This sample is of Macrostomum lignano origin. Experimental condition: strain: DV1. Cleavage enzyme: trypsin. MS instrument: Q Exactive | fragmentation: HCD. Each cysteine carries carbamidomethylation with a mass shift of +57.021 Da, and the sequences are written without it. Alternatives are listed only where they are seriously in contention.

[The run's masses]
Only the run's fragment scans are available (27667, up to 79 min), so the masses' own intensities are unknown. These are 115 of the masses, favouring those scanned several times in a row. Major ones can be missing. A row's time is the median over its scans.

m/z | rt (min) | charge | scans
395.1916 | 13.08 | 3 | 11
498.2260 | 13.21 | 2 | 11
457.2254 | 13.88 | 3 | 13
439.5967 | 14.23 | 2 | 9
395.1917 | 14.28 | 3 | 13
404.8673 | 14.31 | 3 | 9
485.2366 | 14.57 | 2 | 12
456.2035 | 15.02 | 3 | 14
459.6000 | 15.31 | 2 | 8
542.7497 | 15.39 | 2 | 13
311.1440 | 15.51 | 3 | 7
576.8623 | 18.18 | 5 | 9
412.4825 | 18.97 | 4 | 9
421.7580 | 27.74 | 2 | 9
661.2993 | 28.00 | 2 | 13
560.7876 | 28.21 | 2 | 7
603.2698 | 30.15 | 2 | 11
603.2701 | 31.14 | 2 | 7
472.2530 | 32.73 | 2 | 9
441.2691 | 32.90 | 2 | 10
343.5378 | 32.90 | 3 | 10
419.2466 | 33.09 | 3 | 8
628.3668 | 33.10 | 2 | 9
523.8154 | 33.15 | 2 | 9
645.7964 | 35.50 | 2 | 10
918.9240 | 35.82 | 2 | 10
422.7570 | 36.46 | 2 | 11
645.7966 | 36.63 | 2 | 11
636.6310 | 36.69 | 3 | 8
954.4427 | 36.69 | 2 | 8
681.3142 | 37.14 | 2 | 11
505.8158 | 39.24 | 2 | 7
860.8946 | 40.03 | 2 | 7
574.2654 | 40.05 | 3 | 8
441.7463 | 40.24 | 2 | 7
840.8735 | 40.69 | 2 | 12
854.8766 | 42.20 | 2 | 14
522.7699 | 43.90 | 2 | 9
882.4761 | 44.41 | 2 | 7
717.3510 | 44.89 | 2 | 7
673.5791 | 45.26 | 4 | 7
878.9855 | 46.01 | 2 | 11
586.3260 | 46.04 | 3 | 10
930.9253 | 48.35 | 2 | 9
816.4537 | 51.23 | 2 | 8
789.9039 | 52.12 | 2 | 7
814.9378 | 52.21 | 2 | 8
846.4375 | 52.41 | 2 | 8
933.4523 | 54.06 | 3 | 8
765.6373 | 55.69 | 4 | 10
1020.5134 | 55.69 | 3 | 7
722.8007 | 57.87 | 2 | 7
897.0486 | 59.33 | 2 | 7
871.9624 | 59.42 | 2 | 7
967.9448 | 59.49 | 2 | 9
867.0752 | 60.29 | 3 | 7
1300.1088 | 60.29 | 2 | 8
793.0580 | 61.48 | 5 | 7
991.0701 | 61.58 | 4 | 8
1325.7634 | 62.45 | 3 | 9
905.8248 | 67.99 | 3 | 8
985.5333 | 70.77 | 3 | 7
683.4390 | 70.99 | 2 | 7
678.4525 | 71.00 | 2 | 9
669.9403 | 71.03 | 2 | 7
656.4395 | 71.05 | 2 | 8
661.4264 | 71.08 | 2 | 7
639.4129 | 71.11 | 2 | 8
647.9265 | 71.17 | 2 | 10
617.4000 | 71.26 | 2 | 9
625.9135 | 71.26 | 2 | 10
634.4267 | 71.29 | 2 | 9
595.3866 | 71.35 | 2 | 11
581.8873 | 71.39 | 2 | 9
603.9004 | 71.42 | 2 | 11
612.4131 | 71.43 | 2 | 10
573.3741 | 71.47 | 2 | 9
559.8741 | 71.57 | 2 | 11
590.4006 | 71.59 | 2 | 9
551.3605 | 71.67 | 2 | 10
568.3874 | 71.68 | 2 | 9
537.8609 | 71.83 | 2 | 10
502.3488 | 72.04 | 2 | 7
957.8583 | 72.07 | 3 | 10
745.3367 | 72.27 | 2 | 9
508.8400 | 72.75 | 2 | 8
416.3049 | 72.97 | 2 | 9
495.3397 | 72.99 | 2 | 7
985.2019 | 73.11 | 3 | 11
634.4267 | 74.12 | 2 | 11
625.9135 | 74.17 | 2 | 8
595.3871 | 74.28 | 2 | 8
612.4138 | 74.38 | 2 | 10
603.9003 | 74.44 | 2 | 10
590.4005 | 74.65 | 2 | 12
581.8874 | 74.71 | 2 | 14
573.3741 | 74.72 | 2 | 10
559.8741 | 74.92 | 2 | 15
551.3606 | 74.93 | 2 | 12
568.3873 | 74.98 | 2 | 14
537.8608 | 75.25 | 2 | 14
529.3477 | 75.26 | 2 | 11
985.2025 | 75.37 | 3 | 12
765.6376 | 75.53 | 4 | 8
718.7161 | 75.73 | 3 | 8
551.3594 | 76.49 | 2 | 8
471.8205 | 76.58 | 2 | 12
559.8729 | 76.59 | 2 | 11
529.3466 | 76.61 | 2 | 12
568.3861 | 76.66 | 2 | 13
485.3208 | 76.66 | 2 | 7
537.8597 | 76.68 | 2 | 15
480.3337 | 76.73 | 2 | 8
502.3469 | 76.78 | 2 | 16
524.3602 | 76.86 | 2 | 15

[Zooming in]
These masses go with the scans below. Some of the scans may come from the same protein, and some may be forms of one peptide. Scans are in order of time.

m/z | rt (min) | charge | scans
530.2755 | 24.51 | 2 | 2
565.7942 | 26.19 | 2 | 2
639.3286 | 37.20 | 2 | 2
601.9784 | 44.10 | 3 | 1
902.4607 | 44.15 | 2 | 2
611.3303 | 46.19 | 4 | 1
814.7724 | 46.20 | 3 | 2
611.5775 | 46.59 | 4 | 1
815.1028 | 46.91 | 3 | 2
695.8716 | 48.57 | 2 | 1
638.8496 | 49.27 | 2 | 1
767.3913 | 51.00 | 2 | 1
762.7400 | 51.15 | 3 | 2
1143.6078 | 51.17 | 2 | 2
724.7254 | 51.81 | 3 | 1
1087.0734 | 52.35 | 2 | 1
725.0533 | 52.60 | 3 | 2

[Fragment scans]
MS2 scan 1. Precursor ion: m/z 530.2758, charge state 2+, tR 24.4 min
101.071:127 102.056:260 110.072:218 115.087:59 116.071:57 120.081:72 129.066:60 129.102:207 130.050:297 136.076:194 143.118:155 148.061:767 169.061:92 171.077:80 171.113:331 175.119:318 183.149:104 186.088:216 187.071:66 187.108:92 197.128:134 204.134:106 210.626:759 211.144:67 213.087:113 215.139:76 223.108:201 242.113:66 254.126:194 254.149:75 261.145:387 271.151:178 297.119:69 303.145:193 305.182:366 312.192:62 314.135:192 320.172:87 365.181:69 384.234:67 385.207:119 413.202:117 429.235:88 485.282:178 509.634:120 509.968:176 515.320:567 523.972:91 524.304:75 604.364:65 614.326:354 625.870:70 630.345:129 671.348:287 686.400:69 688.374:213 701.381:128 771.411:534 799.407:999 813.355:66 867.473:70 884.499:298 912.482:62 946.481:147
Putative peptide: NRLTEGQLE
Assignment confidence: confident
From: Uncharacterized protein (BOX15_Mlig031165g1, A0A267DNS2)
Assigned peaks:
ion	m/z
imm Q	101.071
imm E	102.056
y1-H2O	130.050
y1	148.061
b2-NH3	254.126
y2	261.145
b2	271.151
b3	384.234
b4	485.282
b5	614.326
b6	671.348
a7	771.411
b7	799.407
a8	884.499
b8	912.482

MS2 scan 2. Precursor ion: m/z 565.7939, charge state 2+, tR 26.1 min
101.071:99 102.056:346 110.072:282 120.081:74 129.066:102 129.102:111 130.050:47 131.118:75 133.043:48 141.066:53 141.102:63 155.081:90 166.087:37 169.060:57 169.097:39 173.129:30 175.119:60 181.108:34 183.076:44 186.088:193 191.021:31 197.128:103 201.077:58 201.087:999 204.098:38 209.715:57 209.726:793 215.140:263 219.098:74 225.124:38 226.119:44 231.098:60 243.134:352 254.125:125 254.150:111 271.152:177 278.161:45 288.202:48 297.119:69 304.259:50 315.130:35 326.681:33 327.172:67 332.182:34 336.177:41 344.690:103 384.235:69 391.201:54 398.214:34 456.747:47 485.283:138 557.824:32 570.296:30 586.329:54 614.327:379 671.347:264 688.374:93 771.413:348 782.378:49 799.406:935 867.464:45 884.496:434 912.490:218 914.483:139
Compared with scan 1, this peptide measures about 71.04 Da heavier. Recurring here: scan 1's b2, b3, b4, b5, b6, b7 and b8. Shifted by that mass: scan 1's y1 to 219.098 (y2 here), y2 to 332.182 (y3 here).
Putative peptide: NRLTEGQLEA
Assignment confidence: confident
From: Uncharacterized protein (BOX15_Mlig031165g1, A0A267DNS2)
Assigned peaks:
ion	m/z
imm Q	101.071
imm E	102.056
int. GQ	186.088
int. LT-H2O	197.128
y2-H2O	201.087
int. LT	215.140
y2	219.098
int. LE-H2O	225.124
int. TE	231.098
int. LE	243.134
b2-NH3	254.125
b2	271.152
int. EGQ-H2O	297.119
int. EGQ	315.130
b6-H2O^2+	327.172
y3	332.182
b6^2+	336.177
b3	384.235
b7-H2O^2+	391.201
b8^2+	456.747
b4	485.283
a5	586.329
b5	614.327
b6	671.347
a7	771.413
b7-NH3	782.378
b7	799.406
a8	884.496
b8	912.490

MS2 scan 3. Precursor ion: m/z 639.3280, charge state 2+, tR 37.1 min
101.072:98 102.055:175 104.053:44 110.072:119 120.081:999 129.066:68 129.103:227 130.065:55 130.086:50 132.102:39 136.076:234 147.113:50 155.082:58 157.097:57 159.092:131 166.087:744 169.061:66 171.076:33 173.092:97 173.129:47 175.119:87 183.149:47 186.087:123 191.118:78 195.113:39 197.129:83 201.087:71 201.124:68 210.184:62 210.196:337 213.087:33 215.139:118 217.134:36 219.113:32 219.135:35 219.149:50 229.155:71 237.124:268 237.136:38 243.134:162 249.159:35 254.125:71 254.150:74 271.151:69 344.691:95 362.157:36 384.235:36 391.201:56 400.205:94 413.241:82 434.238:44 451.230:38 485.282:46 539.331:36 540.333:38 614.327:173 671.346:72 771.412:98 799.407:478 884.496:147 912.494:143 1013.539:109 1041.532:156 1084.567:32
Compared with scan 2, this peptide measures about 147.07 Da heavier. The peaks in common include that scan's b2, b3, b4, b5, b6, b7 and b8.
Putative peptide: NRLTEGQLEAF
Assignment confidence: confident
From: Uncharacterized protein (BOX15_Mlig031165g1, A0A267DNS2)
Assigned peaks:
ion	m/z
imm Q	101.072
imm E	102.055
imm F	120.081
y1	166.087
int. EA-CO	173.092
int. GQ	186.087
int. LT-H2O	197.129
int. EA	201.087
int. LT	215.139
y2-H2O	219.113
y2	237.124
int. LE	243.134
b2-NH3	254.125
b2	271.151
b3	384.235
b7-H2O^2+	391.201
b7^2+	400.205
b4	485.282
b5	614.327
b6	671.346
a7	771.412
b7	799.407
a8	884.496
b8	912.494
a9	1013.539
b9	1041.532

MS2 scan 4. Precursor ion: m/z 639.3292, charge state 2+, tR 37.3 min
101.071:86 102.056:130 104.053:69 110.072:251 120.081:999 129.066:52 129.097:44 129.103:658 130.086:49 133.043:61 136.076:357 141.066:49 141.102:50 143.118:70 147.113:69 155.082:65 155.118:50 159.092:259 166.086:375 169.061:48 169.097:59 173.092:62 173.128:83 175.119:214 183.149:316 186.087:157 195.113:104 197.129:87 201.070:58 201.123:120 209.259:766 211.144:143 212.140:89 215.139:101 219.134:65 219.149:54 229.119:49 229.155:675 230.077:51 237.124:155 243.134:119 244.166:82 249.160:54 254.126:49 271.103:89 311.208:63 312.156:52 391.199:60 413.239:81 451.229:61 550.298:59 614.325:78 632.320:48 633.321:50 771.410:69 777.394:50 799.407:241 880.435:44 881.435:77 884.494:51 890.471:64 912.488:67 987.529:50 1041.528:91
The same precursor as scan 3 and at about the same time. Shared peaks include scan 3's b5, b7, b8, b9, y1 and y2.
Putative peptide: NRLTEGQLEAF
Assignment confidence: confident
From: Uncharacterized protein (BOX15_Mlig031165g1, A0A267DNS2)
Assigned peaks:
ion	m/z
imm Q	101.071
imm E	102.056
imm F	120.081
y1	166.086
y2	237.124
b2-NH3	254.126
b7-H2O^2+	391.199
b5	614.325
a7	771.410
b7	799.407
a8	884.494
b8	912.488
b9	1041.528

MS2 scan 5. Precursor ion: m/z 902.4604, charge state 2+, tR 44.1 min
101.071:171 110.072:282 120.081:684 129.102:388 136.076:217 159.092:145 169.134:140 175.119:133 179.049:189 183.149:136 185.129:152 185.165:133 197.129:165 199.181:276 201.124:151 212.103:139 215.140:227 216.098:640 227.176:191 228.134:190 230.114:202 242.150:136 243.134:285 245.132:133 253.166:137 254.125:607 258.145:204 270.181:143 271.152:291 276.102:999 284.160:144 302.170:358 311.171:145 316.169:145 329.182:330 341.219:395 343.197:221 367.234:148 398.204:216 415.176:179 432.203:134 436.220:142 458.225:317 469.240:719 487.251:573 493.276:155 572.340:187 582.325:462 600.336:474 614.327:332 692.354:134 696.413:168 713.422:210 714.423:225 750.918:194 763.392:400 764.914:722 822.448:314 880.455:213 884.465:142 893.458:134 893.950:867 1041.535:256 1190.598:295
Against scan 4, the neutral mass is about 526.26 Da heavier. Shared peaks include that scan's b5 and b9. Moved by the same mass: scan 4's y1 to 692.354 (y5 here), y2 to 763.392 (y6 here).
Putative peptide: NRLTEGQLEAFLRPC
Assignment confidence: confident
From: Uncharacterized protein (BOX15_Mlig031165g1, A0A267DNS2)
Assigned peaks:
ion	m/z
imm Q	101.071
imm F	120.081
y1	179.049
b2-NH3	254.125
b2	271.152
y2	276.102
y3-NH3	415.176
y3	432.203
b5	614.327
y5	692.354
y6	763.392
b13^2+	764.914
precursor-H2O^2+	893.458
precursor-NH3^2+	893.950
b9	1041.535
y10	1190.598

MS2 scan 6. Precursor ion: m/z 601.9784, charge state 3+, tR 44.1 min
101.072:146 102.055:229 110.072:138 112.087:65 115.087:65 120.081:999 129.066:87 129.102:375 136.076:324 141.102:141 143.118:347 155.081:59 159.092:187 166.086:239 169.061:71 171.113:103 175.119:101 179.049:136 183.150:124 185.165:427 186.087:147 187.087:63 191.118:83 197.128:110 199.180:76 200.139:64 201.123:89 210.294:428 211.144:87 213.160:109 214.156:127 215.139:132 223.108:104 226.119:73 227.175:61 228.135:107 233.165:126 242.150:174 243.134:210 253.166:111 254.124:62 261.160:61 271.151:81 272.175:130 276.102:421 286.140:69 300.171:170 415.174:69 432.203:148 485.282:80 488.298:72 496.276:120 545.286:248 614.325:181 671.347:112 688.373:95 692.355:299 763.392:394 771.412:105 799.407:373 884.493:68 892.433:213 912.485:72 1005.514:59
Same neutral mass as scan 5, at another charge and at about the same time. The peaks in common include that scan's b2, b5, y1, y2, y3, y5 and y6.
Putative peptide: NRLTEGQLEAFLRPC
Assignment confidence: confident
From: Uncharacterized protein (BOX15_Mlig031165g1, A0A267DNS2)
Assigned peaks:
ion	m/z
imm Q	101.072
imm E	102.055
imm R-NH3	112.087
imm F	120.081
y1	179.049
b2-NH3	254.124
b2	271.151
y2	276.102
y3-NH3	415.174
y3	432.203
b4	485.282
int. AFLR	488.298
y4	545.286
b5	614.325
b6	671.347
y5	692.355
y6	763.392
a7	771.412
b7	799.407
a8	884.493
y7	892.433
b8	912.485
y8	1005.514

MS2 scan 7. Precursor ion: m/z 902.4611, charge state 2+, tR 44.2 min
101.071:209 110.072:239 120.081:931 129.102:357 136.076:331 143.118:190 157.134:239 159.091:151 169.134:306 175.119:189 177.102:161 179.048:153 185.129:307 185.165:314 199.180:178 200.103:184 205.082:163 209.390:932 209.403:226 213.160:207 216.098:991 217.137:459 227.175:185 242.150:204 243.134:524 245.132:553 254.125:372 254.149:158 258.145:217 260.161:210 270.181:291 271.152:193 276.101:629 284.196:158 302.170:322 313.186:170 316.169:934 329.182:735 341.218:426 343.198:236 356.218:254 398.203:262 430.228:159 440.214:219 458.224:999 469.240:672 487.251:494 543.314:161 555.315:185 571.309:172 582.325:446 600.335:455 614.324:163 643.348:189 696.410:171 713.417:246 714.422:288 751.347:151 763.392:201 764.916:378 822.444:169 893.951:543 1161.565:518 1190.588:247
Same precursor as scan 5 and at about the same time. Recurring here: scan 5's b2, b5, b13^2+, y1, y2, y6 and y10.
Putative peptide: NRLTEGQLEAFLRPC
Assignment confidence: likely
From: Uncharacterized protein (BOX15_Mlig031165g1, A0A267DNS2), if the peptide is right
Assigned peaks:
ion	m/z
imm Q	101.071
imm F	120.081
y1	179.048
b2-NH3	254.125
b2	271.152
y2	276.101
b5	614.324
y6	763.392
b13^2+	764.916
precursor-NH3^2+	893.951
y10	1190.588

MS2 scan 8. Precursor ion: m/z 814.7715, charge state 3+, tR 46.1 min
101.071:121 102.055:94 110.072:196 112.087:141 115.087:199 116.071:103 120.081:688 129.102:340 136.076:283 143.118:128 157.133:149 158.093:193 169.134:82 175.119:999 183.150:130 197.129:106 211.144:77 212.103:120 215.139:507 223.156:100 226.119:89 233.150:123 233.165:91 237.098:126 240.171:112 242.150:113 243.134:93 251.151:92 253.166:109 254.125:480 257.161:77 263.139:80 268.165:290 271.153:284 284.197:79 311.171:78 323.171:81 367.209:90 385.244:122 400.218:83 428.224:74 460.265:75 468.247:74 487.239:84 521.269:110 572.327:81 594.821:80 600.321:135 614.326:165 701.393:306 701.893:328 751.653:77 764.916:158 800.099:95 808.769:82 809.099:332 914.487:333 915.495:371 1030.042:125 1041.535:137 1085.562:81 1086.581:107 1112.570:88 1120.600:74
Relative to scan 6, this peptide measures about 638.38 Da heavier. Recurring here: that scan's b2 and b5. Moved by the same mass: that scan's y2 to 914.487 (y8 here).
Putative peptide: NRLTEGQLEAFLRPCIVNGVR
Assignment confidence: probable
From: Uncharacterized protein (BOX15_Mlig031165g1, A0A267DNS2)
Assigned peaks:
ion	m/z
imm Q	101.071
imm E	102.055
imm R-NH3	112.087
imm F	120.081
y1-NH3	158.093
y1	175.119
int. LT-H2O	197.129
int. LT	215.139
int. QL	242.150
int. LE	243.134
b2-NH3	254.125
y2-NH3	257.161
b2	271.153
b3-NH3	367.209
y4-NH3	428.224
b9^2+	521.269
b5	614.326
y12^2+	701.393
y12^2+ 13C	701.893
b13^2+	764.916
precursor-H2O^3+	808.769
precursor-NH3^3+	809.099
y8	914.487
y8 13C	915.495
y18^2+	1030.042
b9	1041.535
y19^2+	1086.581
b10	1112.570

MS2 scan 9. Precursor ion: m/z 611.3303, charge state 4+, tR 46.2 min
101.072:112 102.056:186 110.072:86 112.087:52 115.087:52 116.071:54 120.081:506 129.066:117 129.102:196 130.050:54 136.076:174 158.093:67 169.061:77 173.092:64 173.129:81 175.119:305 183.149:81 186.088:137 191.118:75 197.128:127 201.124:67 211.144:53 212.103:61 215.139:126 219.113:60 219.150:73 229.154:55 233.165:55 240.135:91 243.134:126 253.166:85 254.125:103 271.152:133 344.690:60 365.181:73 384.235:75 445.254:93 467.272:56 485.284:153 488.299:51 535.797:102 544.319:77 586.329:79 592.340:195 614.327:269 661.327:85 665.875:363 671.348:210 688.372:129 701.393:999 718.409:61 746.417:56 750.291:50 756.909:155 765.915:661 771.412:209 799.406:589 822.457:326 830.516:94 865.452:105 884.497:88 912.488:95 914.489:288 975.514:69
The same neutral mass as scan 8, at another charge and at about the same time. Shared peaks include scan 8's b2, b5, y1, y8 and y12^2+.
Putative peptide: NRLTEGQLEAFLRPCIVNGVR
Assignment confidence: confident
From: Uncharacterized protein (BOX15_Mlig031165g1, A0A267DNS2)
Assigned peaks:
ion	m/z
imm Q	101.072
imm E	102.056
imm R-NH3	112.087
imm F	120.081
y1-NH3	158.093
y1	175.119
int. GQ	186.088
int. AF-CO	191.118
int. LT-H2O	197.128
int. LT	215.139
int. AF	219.113
int. LE	243.134
b2-NH3	254.125
b2	271.152
b3	384.235
y4	445.254
b4-H2O	467.272
b4	485.284
int. AFLR	488.299
y9^2+	535.797
y5	544.319
a5	586.329
y10^2+	592.340
b5	614.327
y11^2+	665.875
b6	671.348
y12^2+	701.393
y13-H2O^2+	756.909
y13^2+	765.915
a7	771.412
b7	799.406
y14^2+	822.457
a8	884.497
b8	912.488
y8	914.489

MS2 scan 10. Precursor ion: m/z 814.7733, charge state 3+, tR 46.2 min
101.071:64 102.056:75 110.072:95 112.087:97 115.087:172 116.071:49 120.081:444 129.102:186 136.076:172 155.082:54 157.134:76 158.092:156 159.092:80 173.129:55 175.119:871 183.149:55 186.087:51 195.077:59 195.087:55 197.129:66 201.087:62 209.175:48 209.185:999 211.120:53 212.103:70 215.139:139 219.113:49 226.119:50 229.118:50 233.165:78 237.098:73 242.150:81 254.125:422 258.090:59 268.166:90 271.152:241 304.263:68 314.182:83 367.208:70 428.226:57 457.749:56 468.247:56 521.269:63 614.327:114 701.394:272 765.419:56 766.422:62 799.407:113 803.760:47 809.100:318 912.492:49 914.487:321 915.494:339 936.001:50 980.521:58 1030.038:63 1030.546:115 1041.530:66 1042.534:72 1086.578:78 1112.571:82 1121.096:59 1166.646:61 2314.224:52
The same precursor as scan 8 and at about the same time. The peaks in common include that scan's b9, b9^2+, b10, y1, y8, y12^2+, y18^2+ and y19^2+.
Putative peptide: NRLTEGQLEAFLRPCIVNGVR
Assignment confidence: probable
From: Uncharacterized protein (BOX15_Mlig031165g1, A0A267DNS2)
Assigned peaks:
ion	m/z
imm Q	101.071
imm E	102.056
imm R-NH3	112.087
imm F	120.081
y1-NH3	158.092
y1	175.119
int. GQ	186.087
int. LT-H2O	197.129
int. EA	201.087
int. LT	215.139
int. AF	219.113
int. QL	242.150
b2-NH3	254.125
int. PC	258.090
b2	271.152
y3-NH3	314.182
b3-NH3	367.208
y4-NH3	428.226
y8^2+	457.749
b9^2+	521.269
b5	614.327
y12^2+	701.394
b7	799.407
precursor-NH3^3+	809.100
b8	912.492
y8	914.487
y8 13C	915.494
y18^2+	1030.038
y18^2+ 13C	1030.546
b9	1041.530
b9 13C	1042.534
y19^2+	1086.578
b10	1112.571
y10-NH3	1166.646

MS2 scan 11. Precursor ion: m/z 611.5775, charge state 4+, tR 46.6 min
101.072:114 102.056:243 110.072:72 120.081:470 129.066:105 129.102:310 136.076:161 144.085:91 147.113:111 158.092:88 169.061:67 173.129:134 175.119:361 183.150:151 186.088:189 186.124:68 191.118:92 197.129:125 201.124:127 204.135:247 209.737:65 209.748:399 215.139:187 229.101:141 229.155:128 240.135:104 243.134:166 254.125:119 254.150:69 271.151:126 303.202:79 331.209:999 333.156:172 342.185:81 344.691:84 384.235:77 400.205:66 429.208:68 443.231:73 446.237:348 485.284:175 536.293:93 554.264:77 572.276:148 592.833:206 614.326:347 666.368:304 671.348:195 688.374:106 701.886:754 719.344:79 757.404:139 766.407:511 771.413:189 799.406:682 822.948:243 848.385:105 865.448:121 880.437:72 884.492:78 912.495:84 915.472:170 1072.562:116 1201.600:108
Compared with scan 10, the neutral mass is about 0.98 Da heavier. The peaks in common include that scan's b2, b5, b7, b8 and y1. Shifted by that mass, divided by the ion's charge: scan 10's y8 to 915.472, y12^2+ to 701.886.
Putative peptide: NRLTEGQLEAFLRPCIVN(+0.98)GVR
Assignment confidence: confident
From: Uncharacterized protein (BOX15_Mlig031165g1, A0A267DNS2)
Assigned peaks:
ion	m/z
imm Q	101.072
imm E	102.056
imm F	120.081
y1-NH3	158.092
y1	175.119
int. GQ	186.088
int. LT-H2O	197.129
int. LT	215.139
int. LE	243.134
b2-NH3	254.125
b2	271.151
y3	331.209
b3	384.235
b7^2+	400.205
y4-NH3	429.208
y4	446.237
b4	485.284
y9^2+	536.293
y10^2+	592.833
b5	614.326
y11^2+	666.368
b6	671.348
y12^2+	701.886
y13-H2O^2+	757.404
y13^2+	766.407
a7	771.413
b7	799.406
y14^2+	822.948
a8	884.492
b8	912.495
y8	915.472

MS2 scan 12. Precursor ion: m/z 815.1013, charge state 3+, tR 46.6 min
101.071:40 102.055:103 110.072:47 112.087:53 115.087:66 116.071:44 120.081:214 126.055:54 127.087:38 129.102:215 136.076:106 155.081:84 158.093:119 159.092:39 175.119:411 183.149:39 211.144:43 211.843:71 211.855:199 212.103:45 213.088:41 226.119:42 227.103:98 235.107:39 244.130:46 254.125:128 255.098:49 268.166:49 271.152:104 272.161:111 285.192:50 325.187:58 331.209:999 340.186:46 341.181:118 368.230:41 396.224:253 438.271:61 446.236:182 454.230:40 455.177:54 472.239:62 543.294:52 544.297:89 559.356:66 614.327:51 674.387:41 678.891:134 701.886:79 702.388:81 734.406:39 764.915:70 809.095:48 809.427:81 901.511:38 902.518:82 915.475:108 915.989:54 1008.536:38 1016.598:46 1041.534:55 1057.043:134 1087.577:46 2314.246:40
The same neutral mass as scan 11, in a different charge state and at about the same time. Recurring here: that scan's b2, b5, y1, y3, y4, y8 and y12^2+.
Putative peptide: NRLTEGQLEAFLRPCIVN(+0.98)GVR
Assignment confidence: probable
From: Uncharacterized protein (BOX15_Mlig031165g1, A0A267DNS2)
Assigned peaks:
ion	m/z
imm Q	101.071
imm E	102.055
imm R-NH3	112.087
imm F	120.081
y1-NH3	158.093
y1	175.119
b2-NH3	254.125
b2	271.152
y3	331.209
y4	446.236
b5	614.327
y12^2+	701.886
y12^2+ 13C	702.388
b13^2+	764.915
precursor-H2O^3+	809.095
precursor-NH3^3+	809.427
y8	915.475
b9	1041.534
b18^2+	1057.043

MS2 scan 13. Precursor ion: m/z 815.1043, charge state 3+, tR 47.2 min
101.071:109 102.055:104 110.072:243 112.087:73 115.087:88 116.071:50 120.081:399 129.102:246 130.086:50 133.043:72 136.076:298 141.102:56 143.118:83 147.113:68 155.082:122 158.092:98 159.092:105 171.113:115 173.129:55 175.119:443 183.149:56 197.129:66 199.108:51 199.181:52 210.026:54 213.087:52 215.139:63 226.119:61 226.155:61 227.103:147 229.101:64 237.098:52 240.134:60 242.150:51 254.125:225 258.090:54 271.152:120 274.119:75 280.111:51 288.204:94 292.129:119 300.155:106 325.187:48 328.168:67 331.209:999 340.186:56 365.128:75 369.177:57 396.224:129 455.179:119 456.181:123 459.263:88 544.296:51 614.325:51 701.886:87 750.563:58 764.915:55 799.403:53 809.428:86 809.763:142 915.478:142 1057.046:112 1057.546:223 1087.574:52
The same precursor as scan 12. Shared peaks include scan 12's b2, b5, b13^2+, b18^2+, y1, y3, y8 and y12^2+.
Putative peptide: NRLTEGQLEAFLRPCIVN(+0.98)GVR
Assignment confidence: likely
From: Uncharacterized protein (BOX15_Mlig031165g1, A0A267DNS2), if the peptide is right
Assigned peaks:
ion	m/z
imm Q	101.071
imm E	102.055
imm R-NH3	112.087
imm F	120.081
imm C(cam)	133.043
y1-NH3	158.092
y1	175.119
b2-NH3	254.125
b2	271.152
y3	331.209
b5	614.325
y12^2+	701.886
b13^2+	764.915
b7	799.403
precursor-NH3^3+	809.428
precursor-NH3^3+ 13C	809.763
y8	915.478
b18^2+	1057.046
b18^2+ 13C	1057.546

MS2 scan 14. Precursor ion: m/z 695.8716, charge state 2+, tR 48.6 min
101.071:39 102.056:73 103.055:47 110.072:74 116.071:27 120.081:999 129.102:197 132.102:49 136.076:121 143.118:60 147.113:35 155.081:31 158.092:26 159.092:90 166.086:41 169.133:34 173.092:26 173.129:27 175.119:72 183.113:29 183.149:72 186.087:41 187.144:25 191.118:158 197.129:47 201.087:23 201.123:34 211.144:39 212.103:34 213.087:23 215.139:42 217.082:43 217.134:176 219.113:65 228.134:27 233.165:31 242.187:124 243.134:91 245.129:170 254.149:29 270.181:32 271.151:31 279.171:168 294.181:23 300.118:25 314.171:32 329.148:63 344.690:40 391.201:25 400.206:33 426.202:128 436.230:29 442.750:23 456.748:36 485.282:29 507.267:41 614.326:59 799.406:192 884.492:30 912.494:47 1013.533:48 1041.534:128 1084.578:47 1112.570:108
Against scan 4, this peptide measures about 113.08 Da heavier. Shared peaks include that scan's b5, b7, b8 and b9. Shifted by that mass: that scan's y1 to 279.171 (y2 here).
Putative peptide: NRLTEGQLEAFL
Assignment confidence: confident
From: Uncharacterized protein (BOX15_Mlig031165g1, A0A267DNS2)
Assigned peaks:
ion	m/z
imm Q	101.071
imm E	102.056
imm F	120.081
y1	132.102
b2	271.151
y2	279.171
int. LEA	314.171
b7-H2O^2+	391.201
b7^2+	400.206
b8^2+	456.748
b4	485.282
b5	614.326
b7	799.406
a8	884.492
b8	912.494
a9	1013.533
b9	1041.534
a10	1084.578
b10	1112.570

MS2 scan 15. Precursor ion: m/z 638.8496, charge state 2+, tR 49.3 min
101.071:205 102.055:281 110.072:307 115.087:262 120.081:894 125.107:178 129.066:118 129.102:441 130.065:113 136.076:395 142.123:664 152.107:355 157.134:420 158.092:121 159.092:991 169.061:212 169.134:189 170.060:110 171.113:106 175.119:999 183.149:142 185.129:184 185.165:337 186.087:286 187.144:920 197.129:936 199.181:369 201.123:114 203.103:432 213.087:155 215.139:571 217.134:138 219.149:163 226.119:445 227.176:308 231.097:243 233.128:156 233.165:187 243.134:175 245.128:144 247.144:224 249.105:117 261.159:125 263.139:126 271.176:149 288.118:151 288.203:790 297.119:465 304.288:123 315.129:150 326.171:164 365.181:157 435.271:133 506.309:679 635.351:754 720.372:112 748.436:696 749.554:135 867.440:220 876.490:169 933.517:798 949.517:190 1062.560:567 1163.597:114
Putative peptide: LTEGQLEAFLR
Assignment confidence: confident
From: Uncharacterized protein (BOX15_Mlig031165g1, A0A267DNS2)
Assigned peaks:
ion	m/z
imm Q	101.071
imm E	102.055
imm F	120.081
y1-NH3	158.092
y1	175.119
int. GQ	186.087
a2	187.144
b2-H2O	197.129
int. TE-CO	203.103
int. TE-H2O	213.087
b2	215.139
int. TE	231.097
int. FL-CO	233.165
int. LE	243.134
int. FL	261.159
y2-NH3	271.176
int. TEG	288.118
y2	288.203
int. EGQ-H2O	297.119
int. EGQ	315.129
b3-H2O	326.171
y3	435.271
y4	506.309
y5	635.351
y6	748.436
y7	876.490
y8	933.517
y9	1062.560
y10	1163.597

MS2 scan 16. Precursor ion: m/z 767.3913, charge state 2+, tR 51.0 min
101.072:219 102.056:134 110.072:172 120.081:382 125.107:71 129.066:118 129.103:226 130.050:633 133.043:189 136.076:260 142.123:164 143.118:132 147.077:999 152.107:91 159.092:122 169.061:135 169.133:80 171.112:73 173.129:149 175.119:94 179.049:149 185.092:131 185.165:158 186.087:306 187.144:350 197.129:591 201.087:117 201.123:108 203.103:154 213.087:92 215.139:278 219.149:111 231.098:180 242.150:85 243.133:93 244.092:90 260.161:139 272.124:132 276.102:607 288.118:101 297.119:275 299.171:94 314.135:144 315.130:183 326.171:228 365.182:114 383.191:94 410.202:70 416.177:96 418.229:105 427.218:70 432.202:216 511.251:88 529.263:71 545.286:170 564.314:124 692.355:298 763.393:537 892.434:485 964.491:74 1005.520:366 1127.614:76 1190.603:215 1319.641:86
Compared with scan 15, the neutral mass is about 257.08 Da heavier. Shared peaks include that scan's b2. Shifted by that mass: that scan's y1 to 432.202 (y3 here), y2 to 545.286 (y4 here), y3 to 692.355 (y5 here), y4 to 763.393 (y6 here), y5 to 892.434 (y7 here).
Putative peptide: LTEGQLEAFLRPC
Assignment confidence: confident
From: Uncharacterized protein (BOX15_Mlig031165g1, A0A267DNS2)
Assigned peaks:
ion	m/z
imm Q	101.072
imm E	102.056
imm F	120.081
imm C(cam)	133.043
y1	179.049
int. GQ	186.087
a2	187.144
b2-H2O	197.129
int. EA	201.087
int. TE-CO	203.103
int. TE-H2O	213.087
b2	215.139
int. TE	231.098
int. QL	242.150
int. LE	243.133
y2	276.102
int. TEG	288.118
int. EGQ-H2O	297.119
int. GQL	299.171
int. EGQ	315.130
b3-H2O	326.171
b4-H2O	383.191
int. TEGQ	416.177
y3	432.202
b5-H2O	511.251
b5	529.263
y4	545.286
y5	692.355
y6	763.393
y7	892.434
y8	1005.520
y10	1190.603
y11	1319.641

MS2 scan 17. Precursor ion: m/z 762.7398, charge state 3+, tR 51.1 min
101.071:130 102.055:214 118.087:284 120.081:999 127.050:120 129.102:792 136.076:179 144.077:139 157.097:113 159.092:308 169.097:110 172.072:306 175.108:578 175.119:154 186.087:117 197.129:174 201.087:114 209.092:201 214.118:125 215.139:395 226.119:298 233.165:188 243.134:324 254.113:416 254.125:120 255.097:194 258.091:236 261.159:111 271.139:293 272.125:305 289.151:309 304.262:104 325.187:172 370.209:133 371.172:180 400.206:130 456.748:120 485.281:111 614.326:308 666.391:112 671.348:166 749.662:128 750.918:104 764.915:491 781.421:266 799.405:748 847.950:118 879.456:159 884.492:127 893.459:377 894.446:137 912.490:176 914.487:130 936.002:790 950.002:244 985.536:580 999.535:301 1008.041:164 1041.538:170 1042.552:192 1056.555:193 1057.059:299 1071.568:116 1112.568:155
Relative to scan 9, this peptide measures about 156.09 Da lighter. Shared peaks include scan 9's b4, b5, b6, b7 and b8. Shifted by that mass: scan 9's y4 to 289.151 (y3 here).
Putative peptide: NRLTEGQLEAFLRPCIVNGV
Assignment confidence: confident
From: Uncharacterized protein (BOX15_Mlig031165g1, A0A267DNS2)
Assigned peaks:
ion	m/z
imm Q	101.071
imm E	102.055
y1	118.087
imm F	120.081
y2-H2O	157.097
y2	175.108
b2-NH3	254.125
y3-H2O	271.139
y3-NH3	272.125
y3	289.151
y4-H2O	370.209
int. PCI	371.172
b7^2+	400.206
b8^2+	456.748
b4	485.281
b5	614.326
b6	671.348
b13^2+	764.915
b7	799.405
a8	884.492
b15^2+	893.459
b8	912.490
y8	914.487
b16^2+	950.002
b17^2+	999.535
b9	1041.538
b18^2+	1056.555
b18^2+ 13C	1057.059
b10	1112.568

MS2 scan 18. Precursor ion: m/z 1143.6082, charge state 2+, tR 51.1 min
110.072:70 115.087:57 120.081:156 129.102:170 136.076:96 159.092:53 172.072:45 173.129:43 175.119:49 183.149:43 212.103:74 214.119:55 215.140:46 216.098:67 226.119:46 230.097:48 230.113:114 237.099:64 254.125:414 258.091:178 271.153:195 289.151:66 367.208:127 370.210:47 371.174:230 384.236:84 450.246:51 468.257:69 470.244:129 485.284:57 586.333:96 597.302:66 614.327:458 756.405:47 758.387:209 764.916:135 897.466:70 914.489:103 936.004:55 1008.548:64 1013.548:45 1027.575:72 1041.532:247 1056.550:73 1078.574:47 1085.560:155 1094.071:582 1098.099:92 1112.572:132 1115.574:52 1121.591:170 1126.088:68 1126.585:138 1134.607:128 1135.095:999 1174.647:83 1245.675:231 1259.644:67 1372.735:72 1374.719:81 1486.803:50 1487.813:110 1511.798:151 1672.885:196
The same neutral mass as scan 17, at another charge and at about the same time. The peaks in common include that scan's b4, b5, b9, b10, b13^2+, b18^2+, y3 and y8.
Putative peptide: NRLTEGQLEAFLRPCIVNGV
Assignment confidence: confident
From: Uncharacterized protein (BOX15_Mlig031165g1, A0A267DNS2)
Assigned peaks:
ion	m/z
imm F	120.081
int. NG	172.072
int. VN	214.119
int. LT	215.140
int. PC-CO	230.097
b2-NH3	254.125
int. PC	258.091
b2	271.153
y3	289.151
b3-NH3	367.208
y4-H2O	370.210
int. PCI	371.174
b3	384.236
b4-NH3	468.257
int. PCIV	470.244
b4	485.284
a5	586.333
b5-NH3	597.302
b5	614.327
b13-NH3^2+	756.405
y7	758.387
b13^2+	764.916
y8-NH3	897.466
y8	914.489
y18^2+	1008.548
y9	1027.575
b9	1041.532
b18^2+	1056.550
b10	1112.572
precursor-H2O^2+	1134.607
precursor-NH3^2+	1135.095
y10	1174.647
y11	1245.675
b11	1259.644
b12	1372.735
y12	1374.719
y13	1487.813
b13-NH3	1511.798
y15	1672.885

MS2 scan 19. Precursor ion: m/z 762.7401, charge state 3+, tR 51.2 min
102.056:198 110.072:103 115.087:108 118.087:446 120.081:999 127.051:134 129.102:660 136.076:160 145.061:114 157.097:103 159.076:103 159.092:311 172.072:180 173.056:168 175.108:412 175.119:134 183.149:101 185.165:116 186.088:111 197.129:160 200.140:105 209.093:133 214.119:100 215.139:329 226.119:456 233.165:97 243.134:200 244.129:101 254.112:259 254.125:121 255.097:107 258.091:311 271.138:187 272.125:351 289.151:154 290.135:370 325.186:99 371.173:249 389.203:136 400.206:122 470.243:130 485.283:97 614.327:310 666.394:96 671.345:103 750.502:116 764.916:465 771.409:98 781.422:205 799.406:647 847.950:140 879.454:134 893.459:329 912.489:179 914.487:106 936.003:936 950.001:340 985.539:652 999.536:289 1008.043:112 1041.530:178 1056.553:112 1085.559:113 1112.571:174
The same precursor as scan 17 and at about the same time. Shared peaks include that scan's b15^2+, b16^2+, b17^2+, b18^2+, y1, y2, y3 and y8.
Putative peptide: NRLTEGQLEAFLRPCIVNGV
Assignment confidence: confident
From: Uncharacterized protein (BOX15_Mlig031165g1, A0A267DNS2)
Assigned peaks:
ion	m/z
imm E	102.056
y1	118.087
imm F	120.081
y2-H2O	157.097
y2	175.108
b2-NH3	254.125
y3-H2O	271.138
y3-NH3	272.125
y3	289.151
int. PCI	371.173
b7^2+	400.206
int. PCIV	470.243
b4	485.283
b5	614.327
b6	671.345
b13^2+	764.916
a7	771.409
b7	799.406
b15^2+	893.459
b8	912.489
y8	914.487
b16^2+	950.001
b17^2+	999.536
b9	1041.530
b18^2+	1056.553
b10	1112.571

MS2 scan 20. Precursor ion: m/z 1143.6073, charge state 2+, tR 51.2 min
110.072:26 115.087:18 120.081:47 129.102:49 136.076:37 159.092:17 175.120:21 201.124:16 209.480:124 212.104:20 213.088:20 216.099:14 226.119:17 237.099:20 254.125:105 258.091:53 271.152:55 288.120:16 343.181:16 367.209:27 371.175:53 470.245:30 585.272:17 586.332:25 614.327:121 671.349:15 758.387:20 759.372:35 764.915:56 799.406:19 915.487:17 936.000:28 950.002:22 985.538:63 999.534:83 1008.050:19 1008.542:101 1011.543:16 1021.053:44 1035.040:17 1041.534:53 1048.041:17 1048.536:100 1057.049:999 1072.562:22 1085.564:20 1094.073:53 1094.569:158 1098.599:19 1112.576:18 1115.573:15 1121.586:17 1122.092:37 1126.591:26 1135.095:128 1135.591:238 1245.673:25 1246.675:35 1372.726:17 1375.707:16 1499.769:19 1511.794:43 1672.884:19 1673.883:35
The same neutral mass as scan 19, at another charge and at about the same time. The peaks in common include that scan's b5, b6, b7, b9, b10, b13^2+, b16^2+ and b17^2+.
Putative peptide: NRLTEGQLEAFLRPCIVNGV
Assignment confidence: confident
From: Uncharacterized protein (BOX15_Mlig031165g1, A0A267DNS2)
Assigned peaks:
ion	m/z
imm F	120.081
b2-NH3	254.125
b2	271.152
int. TEG	288.120
b3-NH3	367.209
int. PCI	371.175
int. PCIV	470.245
a5	586.332
b5	614.327
b6	671.349
y7	758.387
b13^2+	764.915
b7	799.406
b16^2+	950.002
b17^2+	999.534
y18^2+	1008.542
b9	1041.534
b18-NH3^2+	1048.041
b10-H2O	1094.569
b10	1112.576
precursor-NH3^2+	1135.095
precursor-NH3^2+ 13C	1135.591
y11	1245.673
y11 13C	1246.675
b12	1372.726
b13-NH3	1511.794
y15	1672.884
y15 13C	1673.883

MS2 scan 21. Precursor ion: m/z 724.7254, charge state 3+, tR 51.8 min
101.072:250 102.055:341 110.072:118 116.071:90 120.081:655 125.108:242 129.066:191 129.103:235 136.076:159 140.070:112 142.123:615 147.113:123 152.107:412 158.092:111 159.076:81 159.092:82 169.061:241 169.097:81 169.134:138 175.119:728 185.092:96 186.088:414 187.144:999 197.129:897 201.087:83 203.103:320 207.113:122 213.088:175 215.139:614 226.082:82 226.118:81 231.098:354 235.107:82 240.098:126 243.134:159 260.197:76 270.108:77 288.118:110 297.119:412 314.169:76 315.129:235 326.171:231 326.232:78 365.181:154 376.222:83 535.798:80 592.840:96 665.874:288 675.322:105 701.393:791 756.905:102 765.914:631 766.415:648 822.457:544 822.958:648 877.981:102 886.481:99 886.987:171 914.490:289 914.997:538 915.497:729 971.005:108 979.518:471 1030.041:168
Against scan 9, this peptide measures about 270.14 Da lighter. Recurring here: scan 9's y1, y8, y9^2+, y11^2+, y12^2+, y13^2+ and y14^2+. Shifted by that mass: that scan's b4 to 215.139 (b2 here).
Putative peptide: LTEGQLEAFLRPCIVNGVR
Assignment confidence: confident
From: Uncharacterized protein (BOX15_Mlig031165g1, A0A267DNS2)
Assigned peaks:
ion	m/z
imm Q	101.072
imm E	102.055
imm F	120.081
y1-NH3	158.092
y1	175.119
int. GQ	186.088
a2	187.144
b2-H2O	197.129
int. EA	201.087
int. TE-CO	203.103
int. TE-H2O	213.088
b2	215.139
int. TE	231.098
int. LE	243.134
int. TEG-H2O	270.108
int. TEG	288.118
int. EGQ-H2O	297.119
int. LEA	314.169
int. EGQ	315.129
b3-H2O	326.171
y9^2+	535.798
y11^2+	665.874
y12^2+	701.393
y13-H2O^2+	756.905
y13^2+	765.914
y13^2+ 13C	766.415
y14^2+	822.457
y14^2+ 13C	822.958
y15^2+	886.481
y15^2+ 13C	886.987
y8	914.490
y16^2+	914.997
y16^2+ 13C	915.497
y17-NH3^2+	971.005
y17^2+	979.518
y18^2+	1030.041

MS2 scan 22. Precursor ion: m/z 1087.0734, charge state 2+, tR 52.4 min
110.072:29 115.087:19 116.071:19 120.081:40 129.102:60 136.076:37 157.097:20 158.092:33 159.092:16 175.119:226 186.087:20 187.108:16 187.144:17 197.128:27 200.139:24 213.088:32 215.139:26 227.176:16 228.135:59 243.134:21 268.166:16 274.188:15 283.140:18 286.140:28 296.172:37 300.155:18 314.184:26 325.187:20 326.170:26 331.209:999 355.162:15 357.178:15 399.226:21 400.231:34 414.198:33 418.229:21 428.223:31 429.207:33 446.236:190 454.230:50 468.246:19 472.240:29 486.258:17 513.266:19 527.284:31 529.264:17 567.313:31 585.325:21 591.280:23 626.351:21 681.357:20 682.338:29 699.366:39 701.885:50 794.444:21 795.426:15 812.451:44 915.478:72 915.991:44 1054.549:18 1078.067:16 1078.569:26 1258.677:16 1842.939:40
Against scan 21, the neutral mass is about 0.98 Da heavier. Recurring here: scan 21's b2 and y1. Shifted by that mass, divided by the ion's charge: scan 21's y8 to 915.478, y12^2+ to 701.885.
Putative peptide: LTEGQLEAFLRPCIVN(+0.98)GVR
Assignment confidence: probable
From: Uncharacterized protein (BOX15_Mlig031165g1, A0A267DNS2)
Assigned peaks:
ion	m/z
imm F	120.081
int. GV-CO	129.102
int. GV	157.097
y1-NH3	158.092
y1	175.119
int. GQ	186.087
a2	187.144
b2-H2O	197.128
b2	215.139
int. LE	243.134
y2	274.188
y3-NH3	314.184
b3-H2O	326.170
y3	331.209
y4-H2O	428.223
y4-NH3	429.207
y4	446.236
b5	529.264
y12^2+	701.885
y8	915.478
y9-NH3	1054.549
precursor-H2O^2+	1078.067
precursor-NH3^2+	1078.569
b11	1258.677
b16	1842.939

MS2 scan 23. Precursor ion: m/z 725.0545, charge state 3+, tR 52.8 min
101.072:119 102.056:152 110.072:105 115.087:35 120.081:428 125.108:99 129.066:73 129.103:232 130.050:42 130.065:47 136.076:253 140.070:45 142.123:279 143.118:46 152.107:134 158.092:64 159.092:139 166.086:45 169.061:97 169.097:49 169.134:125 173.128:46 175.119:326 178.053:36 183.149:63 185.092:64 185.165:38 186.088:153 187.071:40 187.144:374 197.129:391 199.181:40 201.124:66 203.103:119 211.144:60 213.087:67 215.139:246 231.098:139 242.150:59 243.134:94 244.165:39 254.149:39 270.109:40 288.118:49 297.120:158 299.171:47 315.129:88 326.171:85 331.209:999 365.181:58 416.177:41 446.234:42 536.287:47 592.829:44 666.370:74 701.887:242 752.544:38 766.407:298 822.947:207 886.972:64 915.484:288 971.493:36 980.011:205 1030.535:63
The same neutral mass as scan 22, at another charge and at about the same time. Recurring here: scan 22's b2, y1, y3, y4, y8 and y12^2+.
Putative peptide: LTEGQLEAFLRPCIVN(+0.98)GVR
Assignment confidence: confident
From: Uncharacterized protein (BOX15_Mlig031165g1, A0A267DNS2)
Assigned peaks:
ion	m/z
imm Q	101.072
imm E	102.056
imm F	120.081
y1-NH3	158.092
int. EG-H2O	169.061
y1	175.119
int. GQ	186.088
int. EG	187.071
a2	187.144
b2-H2O	197.129
int. TE-CO	203.103
int. TE-H2O	213.087
b2	215.139
int. TE	231.098
int. QL	242.150
int. LE	243.134
int. TEG-H2O	270.109
int. TEG	288.118
int. EGQ-H2O	297.120
int. GQL	299.171
int. EGQ	315.129
b3-H2O	326.171
y3	331.209
int. TEGQ	416.177
y4	446.234
y9^2+	536.287
y10^2+	592.829
y11^2+	666.370
y12^2+	701.887
y13^2+	766.407
y14^2+	822.947
y15^2+	886.972
y8	915.484
b9-H2O	971.493
y17^2+	980.011
y18^2+	1030.535

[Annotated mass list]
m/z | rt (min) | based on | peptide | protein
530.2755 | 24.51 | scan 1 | NRLTEGQLE | Uncharacterized protein (A0A267DNS2)
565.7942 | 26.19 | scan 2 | NRLTEGQLEA | Uncharacterized protein (A0A267DNS2)
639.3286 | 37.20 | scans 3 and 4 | NRLTEGQLEAF | Uncharacterized protein (A0A267DNS2)
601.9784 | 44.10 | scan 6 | NRLTEGQLEAFLRPC | Uncharacterized protein (A0A267DNS2)
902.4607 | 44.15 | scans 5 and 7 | NRLTEGQLEAFLRPC | Uncharacterized protein (A0A267DNS2)
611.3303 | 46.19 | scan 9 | NRLTEGQLEAFLRPCIVNGVR | Uncharacterized protein (A0A267DNS2)
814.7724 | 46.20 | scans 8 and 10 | NRLTEGQLEAFLRPCIVNGVR | Uncharacterized protein (A0A267DNS2)
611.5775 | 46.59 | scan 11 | NRLTEGQLEAFLRPCIVN(+0.98)GVR | Uncharacterized protein (A0A267DNS2)
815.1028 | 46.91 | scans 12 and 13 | NRLTEGQLEAFLRPCIVN(+0.98)GVR | Uncharacterized protein (A0A267DNS2)
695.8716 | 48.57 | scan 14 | NRLTEGQLEAFL | Uncharacterized protein (A0A267DNS2)
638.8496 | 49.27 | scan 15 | LTEGQLEAFLR | Uncharacterized protein (A0A267DNS2)
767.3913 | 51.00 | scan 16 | LTEGQLEAFLRPC | Uncharacterized protein (A0A267DNS2)
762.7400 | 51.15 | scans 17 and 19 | NRLTEGQLEAFLRPCIVNGV | Uncharacterized protein (A0A267DNS2)
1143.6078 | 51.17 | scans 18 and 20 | NRLTEGQLEAFLRPCIVNGV | Uncharacterized protein (A0A267DNS2)
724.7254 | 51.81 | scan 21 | LTEGQLEAFLRPCIVNGVR | Uncharacterized protein (A0A267DNS2)
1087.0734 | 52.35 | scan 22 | LTEGQLEAFLRPCIVN(+0.98)GVR | Uncharacterized protein (A0A267DNS2)
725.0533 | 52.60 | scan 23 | LTEGQLEAFLRPCIVN(+0.98)GVR | Uncharacterized protein (A0A267DNS2)

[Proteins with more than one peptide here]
- Scans 1, 2, 3, 4, 5, 6, 8, 9, 10, 11, 12, 14, 15, 16, 17, 18, 19, 20, 21, 22 and 23: 10 peptides of Uncharacterized protein (BOX15_Mlig031165g1, A0A267DNS2). These scans cover residues 24-44 of its 120 residues. Scans 7 and 13 may belong here too.